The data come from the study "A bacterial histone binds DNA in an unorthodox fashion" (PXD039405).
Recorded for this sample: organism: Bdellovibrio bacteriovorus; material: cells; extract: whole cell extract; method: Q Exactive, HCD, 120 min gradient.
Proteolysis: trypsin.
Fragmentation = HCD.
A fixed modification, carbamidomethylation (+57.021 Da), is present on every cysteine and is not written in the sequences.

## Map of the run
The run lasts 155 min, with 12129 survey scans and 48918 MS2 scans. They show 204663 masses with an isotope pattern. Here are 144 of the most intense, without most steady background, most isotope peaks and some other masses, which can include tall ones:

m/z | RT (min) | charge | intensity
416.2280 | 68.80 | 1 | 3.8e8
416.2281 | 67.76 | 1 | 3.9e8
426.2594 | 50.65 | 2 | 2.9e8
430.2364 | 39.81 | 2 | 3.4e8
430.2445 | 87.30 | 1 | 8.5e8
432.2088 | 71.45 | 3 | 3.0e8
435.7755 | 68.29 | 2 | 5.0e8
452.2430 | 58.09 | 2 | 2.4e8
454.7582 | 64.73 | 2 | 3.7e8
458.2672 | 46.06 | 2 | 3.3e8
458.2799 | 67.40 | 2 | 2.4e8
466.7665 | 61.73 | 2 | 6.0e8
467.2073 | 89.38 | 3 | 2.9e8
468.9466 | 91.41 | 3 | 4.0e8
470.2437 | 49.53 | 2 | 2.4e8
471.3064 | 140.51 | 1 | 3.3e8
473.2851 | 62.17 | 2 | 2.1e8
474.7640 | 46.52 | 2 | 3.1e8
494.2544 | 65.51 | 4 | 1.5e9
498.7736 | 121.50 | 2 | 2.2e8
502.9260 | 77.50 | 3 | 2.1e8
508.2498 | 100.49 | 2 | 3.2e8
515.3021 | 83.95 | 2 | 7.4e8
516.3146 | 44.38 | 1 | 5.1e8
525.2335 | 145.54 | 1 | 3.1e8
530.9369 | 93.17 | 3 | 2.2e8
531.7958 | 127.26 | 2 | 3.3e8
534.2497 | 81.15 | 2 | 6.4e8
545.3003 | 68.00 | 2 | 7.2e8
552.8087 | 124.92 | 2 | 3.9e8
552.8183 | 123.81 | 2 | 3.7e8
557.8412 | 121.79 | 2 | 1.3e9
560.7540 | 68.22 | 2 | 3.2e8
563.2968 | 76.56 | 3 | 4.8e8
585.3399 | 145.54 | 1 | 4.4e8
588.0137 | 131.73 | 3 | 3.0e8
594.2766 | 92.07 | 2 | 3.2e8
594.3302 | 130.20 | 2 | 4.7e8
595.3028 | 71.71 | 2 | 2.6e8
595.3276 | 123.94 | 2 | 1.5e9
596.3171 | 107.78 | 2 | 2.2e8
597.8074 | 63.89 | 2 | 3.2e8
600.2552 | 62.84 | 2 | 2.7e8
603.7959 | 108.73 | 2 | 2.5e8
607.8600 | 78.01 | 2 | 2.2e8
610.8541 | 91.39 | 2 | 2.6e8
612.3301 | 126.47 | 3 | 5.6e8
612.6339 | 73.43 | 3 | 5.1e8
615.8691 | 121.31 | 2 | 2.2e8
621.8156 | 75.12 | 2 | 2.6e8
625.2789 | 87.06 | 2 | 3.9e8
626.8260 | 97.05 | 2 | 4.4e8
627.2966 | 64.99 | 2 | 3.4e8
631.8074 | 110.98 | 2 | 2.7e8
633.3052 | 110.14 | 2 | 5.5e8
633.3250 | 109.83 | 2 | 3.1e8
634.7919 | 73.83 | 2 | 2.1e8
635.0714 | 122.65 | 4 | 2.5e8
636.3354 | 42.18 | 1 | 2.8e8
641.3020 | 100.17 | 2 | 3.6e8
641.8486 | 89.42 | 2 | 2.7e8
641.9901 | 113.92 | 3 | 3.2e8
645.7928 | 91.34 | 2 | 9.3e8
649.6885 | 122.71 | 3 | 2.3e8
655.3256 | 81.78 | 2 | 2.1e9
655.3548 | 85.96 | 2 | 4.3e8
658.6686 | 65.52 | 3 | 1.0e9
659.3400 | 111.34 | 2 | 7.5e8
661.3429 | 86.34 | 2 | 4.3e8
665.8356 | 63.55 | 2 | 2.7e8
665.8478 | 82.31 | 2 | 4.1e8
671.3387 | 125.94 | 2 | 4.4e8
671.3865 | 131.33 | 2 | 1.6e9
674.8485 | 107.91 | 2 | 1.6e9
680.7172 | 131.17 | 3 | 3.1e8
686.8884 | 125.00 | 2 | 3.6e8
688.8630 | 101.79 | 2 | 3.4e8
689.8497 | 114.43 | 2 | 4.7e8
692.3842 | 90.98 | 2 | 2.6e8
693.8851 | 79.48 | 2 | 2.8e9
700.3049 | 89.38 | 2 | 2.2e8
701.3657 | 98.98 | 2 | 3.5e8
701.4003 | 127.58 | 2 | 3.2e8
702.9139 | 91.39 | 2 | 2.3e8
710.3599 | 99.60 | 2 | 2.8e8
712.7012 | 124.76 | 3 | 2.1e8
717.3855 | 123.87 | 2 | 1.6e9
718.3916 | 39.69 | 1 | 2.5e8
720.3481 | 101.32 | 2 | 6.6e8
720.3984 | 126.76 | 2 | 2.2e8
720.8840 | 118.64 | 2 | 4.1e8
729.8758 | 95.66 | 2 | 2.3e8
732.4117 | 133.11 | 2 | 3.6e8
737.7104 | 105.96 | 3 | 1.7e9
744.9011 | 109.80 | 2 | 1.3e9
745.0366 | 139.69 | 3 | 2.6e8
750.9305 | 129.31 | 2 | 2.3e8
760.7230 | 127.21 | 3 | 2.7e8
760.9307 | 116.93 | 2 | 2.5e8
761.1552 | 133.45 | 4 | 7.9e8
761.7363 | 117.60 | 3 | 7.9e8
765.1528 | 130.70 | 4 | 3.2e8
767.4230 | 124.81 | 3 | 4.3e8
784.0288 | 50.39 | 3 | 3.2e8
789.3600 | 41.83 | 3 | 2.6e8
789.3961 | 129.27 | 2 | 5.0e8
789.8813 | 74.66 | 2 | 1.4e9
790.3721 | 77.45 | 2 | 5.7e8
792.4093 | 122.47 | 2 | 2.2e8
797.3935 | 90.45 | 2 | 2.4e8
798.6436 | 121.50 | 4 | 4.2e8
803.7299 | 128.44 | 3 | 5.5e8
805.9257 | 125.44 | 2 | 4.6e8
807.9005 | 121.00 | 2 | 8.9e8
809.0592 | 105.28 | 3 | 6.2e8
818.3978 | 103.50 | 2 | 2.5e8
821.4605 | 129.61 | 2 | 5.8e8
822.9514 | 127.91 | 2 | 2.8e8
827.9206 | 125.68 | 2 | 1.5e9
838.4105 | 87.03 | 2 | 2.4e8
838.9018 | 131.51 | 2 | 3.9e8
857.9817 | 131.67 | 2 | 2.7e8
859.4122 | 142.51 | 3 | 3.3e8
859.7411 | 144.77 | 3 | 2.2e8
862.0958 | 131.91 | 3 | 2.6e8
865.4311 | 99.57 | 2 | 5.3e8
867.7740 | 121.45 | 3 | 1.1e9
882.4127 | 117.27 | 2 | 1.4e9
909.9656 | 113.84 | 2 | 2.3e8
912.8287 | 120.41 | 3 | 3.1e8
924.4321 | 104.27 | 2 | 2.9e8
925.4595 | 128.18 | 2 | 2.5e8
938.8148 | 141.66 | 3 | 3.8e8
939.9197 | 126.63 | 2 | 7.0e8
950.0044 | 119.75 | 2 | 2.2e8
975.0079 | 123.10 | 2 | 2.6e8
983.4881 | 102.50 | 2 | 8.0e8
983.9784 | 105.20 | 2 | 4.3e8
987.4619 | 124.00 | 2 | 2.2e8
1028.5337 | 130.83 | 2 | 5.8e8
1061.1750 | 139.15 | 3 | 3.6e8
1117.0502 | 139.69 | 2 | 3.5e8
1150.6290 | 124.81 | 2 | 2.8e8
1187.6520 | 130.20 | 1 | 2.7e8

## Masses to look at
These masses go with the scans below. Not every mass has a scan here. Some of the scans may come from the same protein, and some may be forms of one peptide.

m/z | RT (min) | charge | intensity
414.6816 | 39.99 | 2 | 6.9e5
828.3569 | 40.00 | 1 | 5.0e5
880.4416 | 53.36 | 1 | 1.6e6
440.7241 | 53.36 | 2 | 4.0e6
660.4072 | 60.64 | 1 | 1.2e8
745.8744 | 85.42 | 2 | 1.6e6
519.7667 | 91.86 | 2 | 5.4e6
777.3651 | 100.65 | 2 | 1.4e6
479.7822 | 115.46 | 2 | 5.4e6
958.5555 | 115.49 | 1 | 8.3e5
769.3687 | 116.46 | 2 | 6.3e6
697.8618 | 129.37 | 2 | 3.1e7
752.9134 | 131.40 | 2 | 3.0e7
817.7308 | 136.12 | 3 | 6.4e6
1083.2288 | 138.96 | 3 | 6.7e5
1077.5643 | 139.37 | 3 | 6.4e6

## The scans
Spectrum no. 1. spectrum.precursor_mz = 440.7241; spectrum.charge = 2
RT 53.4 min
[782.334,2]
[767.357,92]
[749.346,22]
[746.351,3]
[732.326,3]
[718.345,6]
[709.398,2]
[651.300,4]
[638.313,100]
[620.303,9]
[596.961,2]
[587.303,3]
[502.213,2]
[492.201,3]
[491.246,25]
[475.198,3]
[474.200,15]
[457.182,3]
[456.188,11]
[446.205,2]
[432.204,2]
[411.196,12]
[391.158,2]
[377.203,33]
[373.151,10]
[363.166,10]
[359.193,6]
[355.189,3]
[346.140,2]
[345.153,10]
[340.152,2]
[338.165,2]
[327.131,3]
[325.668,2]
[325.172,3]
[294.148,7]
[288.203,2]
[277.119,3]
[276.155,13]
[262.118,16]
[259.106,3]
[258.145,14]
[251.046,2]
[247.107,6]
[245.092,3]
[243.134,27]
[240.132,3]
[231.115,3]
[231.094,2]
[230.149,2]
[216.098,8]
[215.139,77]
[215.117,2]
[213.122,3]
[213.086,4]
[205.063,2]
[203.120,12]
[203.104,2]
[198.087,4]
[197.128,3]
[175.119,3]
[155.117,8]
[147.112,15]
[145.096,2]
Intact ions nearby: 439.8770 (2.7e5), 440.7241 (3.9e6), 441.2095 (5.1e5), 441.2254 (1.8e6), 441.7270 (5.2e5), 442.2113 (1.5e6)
Top hit: IEFNTEK
Certainty: 0.99
Source protein: Aminoglycoside phosphotransferase domain-containing protein (Bd0154, Q6MRD4)
Matched peaks:
y1: 147.11
NT-H2O internal: 198.09
a2: 215.14
NT internal: 216.10
b2: 243.13
y2-H2O: 258.15
EF-H2O internal: 259.11
FN internal: 262.12
y2: 276.16
EF internal: 277.12
FNT-H2O internal: 345.15
y3-H2O: 359.19
FNT internal: 363.17
EFN-H2O internal: 373.15
y3: 377.20
EFN internal: 391.16
y4: 491.25
y5-H2O: 620.30
y5: 638.31
y6-H2O: 749.35
y6: 767.36

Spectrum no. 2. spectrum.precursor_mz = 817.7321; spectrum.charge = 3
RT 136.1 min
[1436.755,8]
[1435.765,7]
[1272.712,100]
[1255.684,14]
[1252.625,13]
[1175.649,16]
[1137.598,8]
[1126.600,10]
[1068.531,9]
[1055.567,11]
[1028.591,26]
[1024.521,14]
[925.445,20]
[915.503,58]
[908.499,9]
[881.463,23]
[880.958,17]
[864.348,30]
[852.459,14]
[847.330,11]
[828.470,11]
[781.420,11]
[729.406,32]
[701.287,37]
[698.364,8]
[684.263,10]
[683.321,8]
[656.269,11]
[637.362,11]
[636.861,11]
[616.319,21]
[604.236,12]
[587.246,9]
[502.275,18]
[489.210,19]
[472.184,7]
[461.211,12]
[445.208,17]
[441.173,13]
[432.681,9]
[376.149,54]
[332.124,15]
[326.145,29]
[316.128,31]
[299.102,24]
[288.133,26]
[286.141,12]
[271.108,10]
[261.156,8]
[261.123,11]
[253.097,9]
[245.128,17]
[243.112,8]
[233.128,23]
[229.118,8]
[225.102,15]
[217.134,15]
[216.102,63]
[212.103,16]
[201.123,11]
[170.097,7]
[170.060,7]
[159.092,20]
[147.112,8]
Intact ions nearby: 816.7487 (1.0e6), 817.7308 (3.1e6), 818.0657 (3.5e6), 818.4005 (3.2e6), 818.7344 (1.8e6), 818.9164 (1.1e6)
Top hit: WEPYDPNNYPFLSVLNHFAK
Certainty: 0.99
Source protein: Aminoglycoside phosphotransferase domain-containing protein (Bd0154, Q6MRD4)
Matched peaks:
y1: 147.11
imm W: 159.09
y2-NH3: 201.12
a2: 288.13
b2: 316.13
PNN internal: 326.15
PYD internal: 376.15
DPNN internal: 441.17
PNNY internal: 489.21
y4: 502.28
PYDPN internal: 587.25
y5: 616.32
y11^2: 636.86
y11^2+i: 637.36
PYDPNN internal: 701.29
y6: 729.41
y7: 828.47
y15^2: 880.96
y15^2+i: 881.46
y8: 915.50
y9: 1028.59
y18^2: 1068.53
y10: 1175.65
y11-NH3: 1255.68
y11: 1272.71
y12: 1435.77

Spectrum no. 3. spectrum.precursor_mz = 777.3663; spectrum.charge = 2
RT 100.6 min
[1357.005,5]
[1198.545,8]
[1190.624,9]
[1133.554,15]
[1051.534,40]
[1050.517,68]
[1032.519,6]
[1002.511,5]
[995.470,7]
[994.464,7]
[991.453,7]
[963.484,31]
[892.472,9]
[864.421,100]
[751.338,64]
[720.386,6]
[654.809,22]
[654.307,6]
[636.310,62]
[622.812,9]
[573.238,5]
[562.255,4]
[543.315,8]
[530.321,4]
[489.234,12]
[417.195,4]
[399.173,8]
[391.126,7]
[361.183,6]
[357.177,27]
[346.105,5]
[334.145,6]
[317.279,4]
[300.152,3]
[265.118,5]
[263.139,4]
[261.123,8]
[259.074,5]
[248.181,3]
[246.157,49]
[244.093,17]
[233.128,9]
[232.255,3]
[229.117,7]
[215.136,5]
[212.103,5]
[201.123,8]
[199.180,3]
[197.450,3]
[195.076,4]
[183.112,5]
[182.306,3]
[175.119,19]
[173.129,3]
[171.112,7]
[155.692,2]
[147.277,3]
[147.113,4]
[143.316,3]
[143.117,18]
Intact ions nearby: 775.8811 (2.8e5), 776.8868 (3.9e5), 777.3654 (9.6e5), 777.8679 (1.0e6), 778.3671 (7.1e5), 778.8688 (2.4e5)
Top hit: LDQM[+15.9949]SVIDFQDAR
Certainty: 0.99
Source protein: Aminoglycoside phosphotransferase domain-containing protein (Bd0154, Q6MRD4)
Matched peaks:
y1: 175.12
a2: 201.12
b2: 229.12
DQ internal: 244.09
y2: 246.16
M[+15.9949]SV internal: 334.15
b3: 357.18
y3: 361.18
DQM[+15.9949] internal: 391.13
b5-H2O: 573.24
y5: 636.31
y11-H2O^2: 654.31
y6: 751.34
y7: 864.42
y8: 963.48
y9-H2O: 1032.52
y9: 1050.52
y10-CH4SO: 1133.55

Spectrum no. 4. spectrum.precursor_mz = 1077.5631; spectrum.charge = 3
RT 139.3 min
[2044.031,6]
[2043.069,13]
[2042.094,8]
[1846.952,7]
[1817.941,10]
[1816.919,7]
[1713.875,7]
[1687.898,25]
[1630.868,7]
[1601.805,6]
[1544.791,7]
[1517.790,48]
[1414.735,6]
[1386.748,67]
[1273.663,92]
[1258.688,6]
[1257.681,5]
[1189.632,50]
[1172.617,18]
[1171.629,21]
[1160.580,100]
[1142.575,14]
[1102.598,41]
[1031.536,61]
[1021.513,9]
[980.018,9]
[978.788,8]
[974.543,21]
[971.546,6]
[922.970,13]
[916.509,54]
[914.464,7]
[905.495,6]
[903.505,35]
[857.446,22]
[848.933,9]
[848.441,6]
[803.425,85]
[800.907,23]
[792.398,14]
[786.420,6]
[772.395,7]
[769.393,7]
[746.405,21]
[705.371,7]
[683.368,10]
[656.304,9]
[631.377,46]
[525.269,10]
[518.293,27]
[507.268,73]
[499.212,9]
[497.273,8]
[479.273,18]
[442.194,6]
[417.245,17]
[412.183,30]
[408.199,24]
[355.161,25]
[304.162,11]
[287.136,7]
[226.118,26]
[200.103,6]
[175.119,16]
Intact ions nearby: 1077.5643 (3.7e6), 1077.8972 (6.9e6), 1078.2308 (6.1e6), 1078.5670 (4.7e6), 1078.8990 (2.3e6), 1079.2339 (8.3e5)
Top hit: NGVHVPTVVAQSPQEGLMLLEDLGDLTLER
Certainty: 0.99
Source protein: Aminoglycoside phosphotransferase domain-containing protein (Bd0154, Q6MRD4)
Matched peaks:
y1: 175.12
AQ internal: 200.10
PQ internal: 226.12
y2-NH3: 287.14
y2: 304.16
PQE internal: 355.16
b4: 408.20
PQEG internal: 412.18
y3: 417.25
SPQE internal: 442.19
a5: 479.27
b5: 507.27
y4: 518.29
PQEGL internal: 525.27
y5: 631.38
PQEGLM internal: 656.30
b7: 705.37
y6: 746.41
b15^2: 772.40
b8-H2O: 786.42
b16-NH3^2: 792.40
b16^2: 800.91
y7: 803.43
b17-H2O^2: 848.44
b17-NH3^2: 848.93
b17^2: 857.45
b9: 903.51
b18-NH3^2: 914.46
y8: 916.51
b18^2: 922.97
b10: 974.54
y9: 1031.54
b11: 1102.60
y10-H2O: 1142.58
y10: 1160.58
b12-H2O: 1171.63
b12: 1189.63
y11: 1273.66
y12: 1386.75
b14: 1414.74
y13: 1517.79
y14: 1630.87
y15: 1687.90

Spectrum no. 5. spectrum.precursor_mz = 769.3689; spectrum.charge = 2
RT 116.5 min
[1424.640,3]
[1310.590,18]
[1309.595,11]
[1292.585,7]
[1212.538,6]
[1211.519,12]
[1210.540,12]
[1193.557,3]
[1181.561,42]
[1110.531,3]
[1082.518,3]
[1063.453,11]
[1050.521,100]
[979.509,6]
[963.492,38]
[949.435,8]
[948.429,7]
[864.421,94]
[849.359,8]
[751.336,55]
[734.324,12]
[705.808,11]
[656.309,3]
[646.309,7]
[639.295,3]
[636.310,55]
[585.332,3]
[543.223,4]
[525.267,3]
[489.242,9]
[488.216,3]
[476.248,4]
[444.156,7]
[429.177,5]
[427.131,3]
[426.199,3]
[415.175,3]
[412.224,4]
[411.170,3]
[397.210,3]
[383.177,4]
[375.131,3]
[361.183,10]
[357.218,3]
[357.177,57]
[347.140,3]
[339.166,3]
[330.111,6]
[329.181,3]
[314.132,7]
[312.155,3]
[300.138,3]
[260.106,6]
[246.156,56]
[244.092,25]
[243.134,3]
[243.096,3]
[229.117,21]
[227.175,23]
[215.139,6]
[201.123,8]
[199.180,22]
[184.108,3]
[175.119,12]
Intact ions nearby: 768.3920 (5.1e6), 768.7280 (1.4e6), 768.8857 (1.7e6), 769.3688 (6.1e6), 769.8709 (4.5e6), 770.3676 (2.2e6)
Against scan 3, this peptide measures about 15.99 Da lighter. The peaks in common include scan 3's y1, y2, y3, y5, y6, y7, y8 and y9.
Top hit: LDQMSVIDFQDAR
Certainty: 0.99
Source protein: Aminoglycoside phosphotransferase domain-containing protein (Bd0154, Q6MRD4)
Matched peaks:
y1: 175.12
a2: 201.12
b2: 229.12
DQ internal: 244.09
y2: 246.16
QM internal: 260.11
a3: 329.18
b3-H2O: 339.17
QMS internal: 347.14
b3: 357.18
y3: 361.18
DQM internal: 375.13
b4: 488.22
y4: 489.24
y5: 636.31
y11-H2O^2: 646.31
b6-H2O: 656.31
y6: 751.34
y7: 864.42
y8: 963.49
y9: 1050.52
y10: 1181.56
b11: 1292.59
y12: 1424.64

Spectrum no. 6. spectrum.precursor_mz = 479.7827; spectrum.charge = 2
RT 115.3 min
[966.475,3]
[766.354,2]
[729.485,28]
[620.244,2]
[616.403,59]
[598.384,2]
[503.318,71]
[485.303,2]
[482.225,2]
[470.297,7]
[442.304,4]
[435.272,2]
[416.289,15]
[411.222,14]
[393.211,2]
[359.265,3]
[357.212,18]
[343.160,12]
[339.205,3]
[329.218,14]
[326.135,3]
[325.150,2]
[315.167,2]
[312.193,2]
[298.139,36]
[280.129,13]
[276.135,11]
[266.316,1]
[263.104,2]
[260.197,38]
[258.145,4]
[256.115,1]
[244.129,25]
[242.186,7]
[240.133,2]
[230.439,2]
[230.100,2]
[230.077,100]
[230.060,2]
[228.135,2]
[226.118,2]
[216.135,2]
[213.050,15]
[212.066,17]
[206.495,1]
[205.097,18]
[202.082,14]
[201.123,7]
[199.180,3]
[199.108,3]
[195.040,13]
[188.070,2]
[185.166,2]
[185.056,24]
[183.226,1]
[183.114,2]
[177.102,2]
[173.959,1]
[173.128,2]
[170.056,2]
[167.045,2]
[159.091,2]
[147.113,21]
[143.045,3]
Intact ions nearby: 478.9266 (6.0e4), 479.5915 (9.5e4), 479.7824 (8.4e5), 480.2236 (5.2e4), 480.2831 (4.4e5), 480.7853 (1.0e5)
Top hit: DNLLSGVLK
Certainty: 0.99
Source protein: Aminoglycoside phosphotransferase domain-containing protein (Bd0154, Q6MRD4)
Matched peaks:
y1: 147.11
a2: 202.08
b2-H2O: 212.07
b2-NH3: 213.05
SGV-H2O internal: 226.12
NL internal: 228.14
b2: 230.08
y2-H2O: 242.19
SGV internal: 244.13
y2: 260.20
a3: 315.17
b3-H2O: 325.15
b3-NH3: 326.14
b3: 343.16
LSGV internal: 357.21
y3: 359.27
y4: 416.29
y5-H2O: 485.30
y5: 503.32
y6: 616.40
y7: 729.49
Probably mixed in: ISGLVTVHFGYDK, charge 3, m/z 479.26; its peaks: b2 201.12, b3 258.15, b5 470.30, y4 482.23, y6 766.35

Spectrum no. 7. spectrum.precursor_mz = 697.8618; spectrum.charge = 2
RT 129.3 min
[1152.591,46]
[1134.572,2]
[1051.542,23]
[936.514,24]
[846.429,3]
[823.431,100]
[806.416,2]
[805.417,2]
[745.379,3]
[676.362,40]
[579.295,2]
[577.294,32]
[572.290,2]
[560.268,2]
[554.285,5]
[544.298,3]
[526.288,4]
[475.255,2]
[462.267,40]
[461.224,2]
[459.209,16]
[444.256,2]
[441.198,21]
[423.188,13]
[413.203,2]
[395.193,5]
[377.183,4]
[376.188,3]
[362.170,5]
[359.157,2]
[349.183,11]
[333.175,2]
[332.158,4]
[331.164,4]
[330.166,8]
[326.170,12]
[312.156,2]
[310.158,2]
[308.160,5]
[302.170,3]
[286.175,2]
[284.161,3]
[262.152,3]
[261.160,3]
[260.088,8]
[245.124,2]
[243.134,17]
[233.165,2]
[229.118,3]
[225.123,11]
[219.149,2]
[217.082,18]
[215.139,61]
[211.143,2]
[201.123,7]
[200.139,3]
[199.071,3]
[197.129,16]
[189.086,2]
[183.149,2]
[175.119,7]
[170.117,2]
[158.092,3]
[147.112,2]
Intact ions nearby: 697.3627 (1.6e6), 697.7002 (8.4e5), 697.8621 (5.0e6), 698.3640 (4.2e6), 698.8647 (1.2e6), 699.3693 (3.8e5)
Top hit: EITDIFVDISSR
Certainty: 0.99
Source protein: Aminoglycoside phosphotransferase domain-containing protein (Bd0154, Q6MRD4)
Matched peaks:
y1-NH3: 158.09
y1: 175.12
TD-CO internal: 189.09
TD-H2O internal: 199.07
IS internal: 201.12
a2: 215.14
TD internal: 217.08
b2-H2O: 225.12
DI internal: 229.12
IF-CO internal: 233.17
b2: 243.13
y2-NH3: 245.12
IF internal: 261.16
y2: 262.15
ITD-H2O internal: 312.16
b3-H2O: 326.17
ITD internal: 330.17
y3-NH3: 332.16
y3: 349.18
FVD internal: 362.17
DIF internal: 376.19
b4-H2O: 441.20
y4-H2O: 444.26
b4: 459.21
y4: 462.27
DIFV internal: 475.26
a5: 544.30
b5-H2O: 554.29
y5-NH3: 560.27
b5: 572.29
y5: 577.29
y6: 676.36
y7-H2O: 805.42
y7: 823.43
y8: 936.51
y9: 1051.54
y10-H2O: 1134.57
y10: 1152.59
Probably mixed in: SGDVLTALVLM[+15.9949]QTGNIQADK, charge 3, m/z 697.36; its peaks: y1 147.11, b3 260.09, y3 333.18, b4 359.16, y7 745.38, y8 846.43

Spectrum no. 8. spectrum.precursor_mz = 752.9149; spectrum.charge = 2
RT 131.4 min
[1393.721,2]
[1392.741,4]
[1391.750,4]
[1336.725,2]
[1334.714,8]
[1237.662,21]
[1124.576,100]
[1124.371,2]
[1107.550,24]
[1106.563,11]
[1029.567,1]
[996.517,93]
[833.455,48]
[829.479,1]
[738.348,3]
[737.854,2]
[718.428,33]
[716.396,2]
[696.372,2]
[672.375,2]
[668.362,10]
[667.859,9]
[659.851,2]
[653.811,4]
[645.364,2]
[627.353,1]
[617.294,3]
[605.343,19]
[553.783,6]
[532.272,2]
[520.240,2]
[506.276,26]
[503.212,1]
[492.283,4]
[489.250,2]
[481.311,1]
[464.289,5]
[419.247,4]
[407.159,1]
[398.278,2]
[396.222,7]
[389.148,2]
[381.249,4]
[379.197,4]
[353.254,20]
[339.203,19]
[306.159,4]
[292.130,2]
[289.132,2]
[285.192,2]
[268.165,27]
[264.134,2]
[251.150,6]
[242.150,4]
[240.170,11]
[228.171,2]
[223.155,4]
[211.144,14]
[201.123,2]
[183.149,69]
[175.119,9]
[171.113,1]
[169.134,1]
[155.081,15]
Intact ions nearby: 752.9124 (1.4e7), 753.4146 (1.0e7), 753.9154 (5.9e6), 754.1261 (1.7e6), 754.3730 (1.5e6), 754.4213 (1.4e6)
Top hit: LGPIQYDLVSLMR
Certainty: 0.99
Source protein: Aminoglycoside phosphotransferase domain-containing protein (Bd0154, Q6MRD4)
Matched peaks:
GP internal: 155.08
b2: 171.11
y1: 175.12
PI-CO internal: 183.15
SL internal: 201.12
PI internal: 211.14
a3: 240.17
IQ internal: 242.15
QY-CO internal: 264.13
b3: 268.17
y2-NH3: 289.13
QY internal: 292.13
y2: 306.16
PIQ internal: 339.20
a4: 353.25
b4: 381.25
GPIQ internal: 396.22
QYD internal: 407.16
y3: 419.25
y4-NH3: 489.25
b5-NH3: 492.28
y4: 506.28
IQYD internal: 520.24
y9-H2O^2: 553.78
y5: 605.34
PIQYD internal: 617.29
y11^2: 667.86
y11^2+i: 668.36
b6: 672.38
y12^2: 696.37
y6: 718.43
y7: 833.46
y8: 996.52
y9-H2O: 1106.56
y9-NH3: 1107.55
y9: 1124.58
y10: 1237.66
y11: 1334.71

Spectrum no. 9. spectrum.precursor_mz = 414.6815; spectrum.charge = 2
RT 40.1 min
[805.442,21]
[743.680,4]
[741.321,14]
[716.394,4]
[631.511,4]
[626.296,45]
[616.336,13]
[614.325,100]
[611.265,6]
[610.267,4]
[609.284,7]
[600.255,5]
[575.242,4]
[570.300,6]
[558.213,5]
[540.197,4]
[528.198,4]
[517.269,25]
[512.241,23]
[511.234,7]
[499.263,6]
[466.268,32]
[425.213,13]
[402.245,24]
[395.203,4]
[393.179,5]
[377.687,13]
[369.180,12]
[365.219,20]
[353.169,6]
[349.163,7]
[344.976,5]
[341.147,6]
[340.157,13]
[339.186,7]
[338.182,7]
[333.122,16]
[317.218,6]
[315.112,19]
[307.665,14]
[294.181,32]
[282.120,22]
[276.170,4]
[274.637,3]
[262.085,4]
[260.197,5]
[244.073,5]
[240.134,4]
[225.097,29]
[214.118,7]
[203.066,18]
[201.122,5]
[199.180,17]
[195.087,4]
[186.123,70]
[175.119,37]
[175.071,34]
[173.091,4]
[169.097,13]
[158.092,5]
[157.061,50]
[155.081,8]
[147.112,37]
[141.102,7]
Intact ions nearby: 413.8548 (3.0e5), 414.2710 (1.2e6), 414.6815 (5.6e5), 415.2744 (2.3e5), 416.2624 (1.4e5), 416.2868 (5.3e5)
Top hit: SDCTAFK
Certainty: 0.99
Source protein: Aminoglycoside phosphotransferase domain-containing protein (Bd0154, Q6MRD4)
Matched peaks:
y1: 147.11
a2: 175.07
b2: 203.07
y2-H2O: 276.17
y2: 294.18
CTA-H2O internal: 315.11
CTA internal: 333.12
y3: 365.22
y4: 466.27
y5: 626.30
y6: 741.32

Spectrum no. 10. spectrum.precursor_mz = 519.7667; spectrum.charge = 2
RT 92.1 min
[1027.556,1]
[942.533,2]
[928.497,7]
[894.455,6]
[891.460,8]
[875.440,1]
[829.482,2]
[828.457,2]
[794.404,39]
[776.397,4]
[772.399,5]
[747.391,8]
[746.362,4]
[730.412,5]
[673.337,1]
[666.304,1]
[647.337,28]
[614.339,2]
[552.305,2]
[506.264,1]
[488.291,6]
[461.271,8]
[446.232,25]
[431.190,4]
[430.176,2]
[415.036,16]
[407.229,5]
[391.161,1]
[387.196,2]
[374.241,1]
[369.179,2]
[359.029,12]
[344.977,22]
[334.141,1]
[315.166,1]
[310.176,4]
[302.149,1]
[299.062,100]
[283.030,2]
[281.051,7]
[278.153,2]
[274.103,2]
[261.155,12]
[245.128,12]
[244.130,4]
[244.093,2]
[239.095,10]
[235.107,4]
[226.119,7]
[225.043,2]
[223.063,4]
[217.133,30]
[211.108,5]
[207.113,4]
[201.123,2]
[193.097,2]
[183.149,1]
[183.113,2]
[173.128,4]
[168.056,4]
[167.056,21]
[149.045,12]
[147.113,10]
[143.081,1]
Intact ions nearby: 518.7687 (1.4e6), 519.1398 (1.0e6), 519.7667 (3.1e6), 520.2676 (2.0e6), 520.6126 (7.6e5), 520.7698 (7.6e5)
Top hit: FPFGESLNK
Certainty: 0.99
Source protein: Aminoglycoside phosphotransferase domain-containing protein (Bd0154, Q6MRD4)
Matched peaks:
y1: 147.11
a2: 217.13
y2-NH3: 244.13
b2: 245.13
y2: 261.16
GES internal: 274.10
PFG internal: 302.15
y6-H2O^2: 315.17
FGE internal: 334.14
y3: 374.24
PFGE internal: 431.19
y8^2: 446.23
y4: 461.27
y6: 647.34
y7-H2O: 776.40
y7: 794.40
y8: 891.46

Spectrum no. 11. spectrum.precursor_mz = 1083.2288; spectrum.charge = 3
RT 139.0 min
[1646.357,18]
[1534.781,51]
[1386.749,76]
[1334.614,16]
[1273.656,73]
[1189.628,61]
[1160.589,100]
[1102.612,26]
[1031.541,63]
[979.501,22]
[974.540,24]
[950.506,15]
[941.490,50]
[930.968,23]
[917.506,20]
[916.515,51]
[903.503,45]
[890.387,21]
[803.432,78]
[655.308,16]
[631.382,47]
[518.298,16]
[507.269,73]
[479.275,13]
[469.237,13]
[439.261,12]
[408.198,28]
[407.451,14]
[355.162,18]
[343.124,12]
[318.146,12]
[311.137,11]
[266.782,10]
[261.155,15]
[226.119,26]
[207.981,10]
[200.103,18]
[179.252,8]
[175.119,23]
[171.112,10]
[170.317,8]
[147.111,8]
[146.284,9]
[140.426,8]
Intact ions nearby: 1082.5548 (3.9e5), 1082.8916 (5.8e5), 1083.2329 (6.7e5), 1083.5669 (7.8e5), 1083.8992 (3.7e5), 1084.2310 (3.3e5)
Top hit: NGVHVPTVVAQSPQEGLM[+15.9949]LLEDLGDLTLER selected as M+1
Certainty: 0.99
Source protein: Aminoglycoside phosphotransferase domain-containing protein (Bd0154, Q6MRD4)
Matched peaks:
VA internal: 171.11
y1: 175.12
AQ internal: 200.10
PQ internal: 226.12
GLM[+15.9949] internal: 318.15
PQE internal: 355.16
b4: 408.20
a5: 479.28
b5: 507.27
y4: 518.30
y5: 631.38
y7: 803.43
b9: 903.50
y8: 916.52
b18^2: 930.97
b10: 974.54
y9: 1031.54
b11: 1102.61
y10: 1160.59
b12: 1189.63
y11: 1273.66
y12: 1386.75

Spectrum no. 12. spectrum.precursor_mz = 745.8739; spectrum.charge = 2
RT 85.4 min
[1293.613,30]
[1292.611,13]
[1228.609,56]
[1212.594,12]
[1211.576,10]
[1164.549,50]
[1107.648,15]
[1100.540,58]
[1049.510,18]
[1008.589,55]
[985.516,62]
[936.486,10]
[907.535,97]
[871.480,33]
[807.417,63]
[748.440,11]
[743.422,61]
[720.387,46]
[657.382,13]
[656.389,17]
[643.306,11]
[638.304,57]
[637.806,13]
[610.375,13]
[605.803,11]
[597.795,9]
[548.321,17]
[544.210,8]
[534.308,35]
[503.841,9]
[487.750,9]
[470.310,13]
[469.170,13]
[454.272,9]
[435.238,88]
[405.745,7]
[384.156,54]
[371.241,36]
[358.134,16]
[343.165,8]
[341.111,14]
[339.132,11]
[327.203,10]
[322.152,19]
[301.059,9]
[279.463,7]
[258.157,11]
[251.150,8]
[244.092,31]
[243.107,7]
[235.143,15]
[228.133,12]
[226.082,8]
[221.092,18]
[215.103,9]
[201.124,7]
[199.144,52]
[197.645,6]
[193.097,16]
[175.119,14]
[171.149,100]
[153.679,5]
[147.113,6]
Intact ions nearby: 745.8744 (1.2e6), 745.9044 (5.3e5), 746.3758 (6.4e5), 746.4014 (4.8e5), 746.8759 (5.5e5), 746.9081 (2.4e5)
Top hit: VVQDNQSWVLM[+15.9949]R
Certainty: 0.99
Source protein: Aminoglycoside phosphotransferase domain-containing protein (Bd0154, Q6MRD4)
Matched peaks:
a2: 171.15
y1: 175.12
b2: 199.14
y2-CH4SO: 258.16
y2: 322.15
b3: 327.20
QDN internal: 358.13
y3-CH4SO: 371.24
y3: 435.24
y4-CH4SO: 470.31
y4: 534.31
y10-H2O^2: 637.81
y5-CH4SO: 656.39
y5: 720.39
y6-CH4SO: 743.42
y6: 807.42
y7-CH4SO: 871.48
y8-CH4SO: 985.52
y8: 1049.51
y9: 1164.55
y10-CH4SO: 1228.61
y10: 1292.61
Probably mixed in: GYYVTPSIHLVNK, charge 2, m/z 745.90; its peaks: y1 147.11, b2 221.09, b3 384.16, y8 907.54, y9 1008.59, y10 1107.65

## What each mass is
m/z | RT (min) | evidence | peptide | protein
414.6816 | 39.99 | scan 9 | SDCTAFK | Aminoglycoside phosphotransferase domain-containing protein (Q6MRD4)
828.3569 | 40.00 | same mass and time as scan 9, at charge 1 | SDCTAFK | Aminoglycoside phosphotransferase domain-containing protein (Q6MRD4)
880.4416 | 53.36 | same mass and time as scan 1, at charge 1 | IEFNTEK | Aminoglycoside phosphotransferase domain-containing protein (Q6MRD4)
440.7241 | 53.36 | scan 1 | IEFNTEK | Aminoglycoside phosphotransferase domain-containing protein (Q6MRD4)
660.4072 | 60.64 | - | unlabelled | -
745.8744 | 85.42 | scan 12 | VVQDNQSWVLM[+15.9949]R | Aminoglycoside phosphotransferase domain-containing protein (Q6MRD4)
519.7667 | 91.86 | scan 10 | FPFGESLNK | Aminoglycoside phosphotransferase domain-containing protein (Q6MRD4)
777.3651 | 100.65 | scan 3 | LDQM[+15.9949]SVIDFQDAR | Aminoglycoside phosphotransferase domain-containing protein (Q6MRD4)
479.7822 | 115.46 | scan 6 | DNLLSGVLK | Aminoglycoside phosphotransferase domain-containing protein (Q6MRD4)
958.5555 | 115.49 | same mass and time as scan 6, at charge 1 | DNLLSGVLK | Aminoglycoside phosphotransferase domain-containing protein (Q6MRD4)
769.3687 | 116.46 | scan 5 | LDQMSVIDFQDAR | Aminoglycoside phosphotransferase domain-containing protein (Q6MRD4)
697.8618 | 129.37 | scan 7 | EITDIFVDISSR | Aminoglycoside phosphotransferase domain-containing protein (Q6MRD4)
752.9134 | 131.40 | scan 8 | LGPIQYDLVSLMR | Aminoglycoside phosphotransferase domain-containing protein (Q6MRD4)
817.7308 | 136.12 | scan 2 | WEPYDPNNYPFLSVLNHFAK | Aminoglycoside phosphotransferase domain-containing protein (Q6MRD4)
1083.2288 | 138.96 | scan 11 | NGVHVPTVVAQSPQEGLM[+15.9949]LLEDLGDLTLER selected as M+1 | Aminoglycoside phosphotransferase domain-containing protein (Q6MRD4)
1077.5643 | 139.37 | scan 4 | NGVHVPTVVAQSPQEGLMLLEDLGDLTLER | Aminoglycoside phosphotransferase domain-containing protein (Q6MRD4)

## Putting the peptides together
- Scans 1, 2, 3, 4, 5, 6, 7, 8, 9, 10, 11 and 12: 10 peptides of Aminoglycoside phosphotransferase domain-containing protein (Bd0154, Q6MRD4). These scans cover residues 45-106, 140-153, 163-192 and 214-239 of its 346 residues.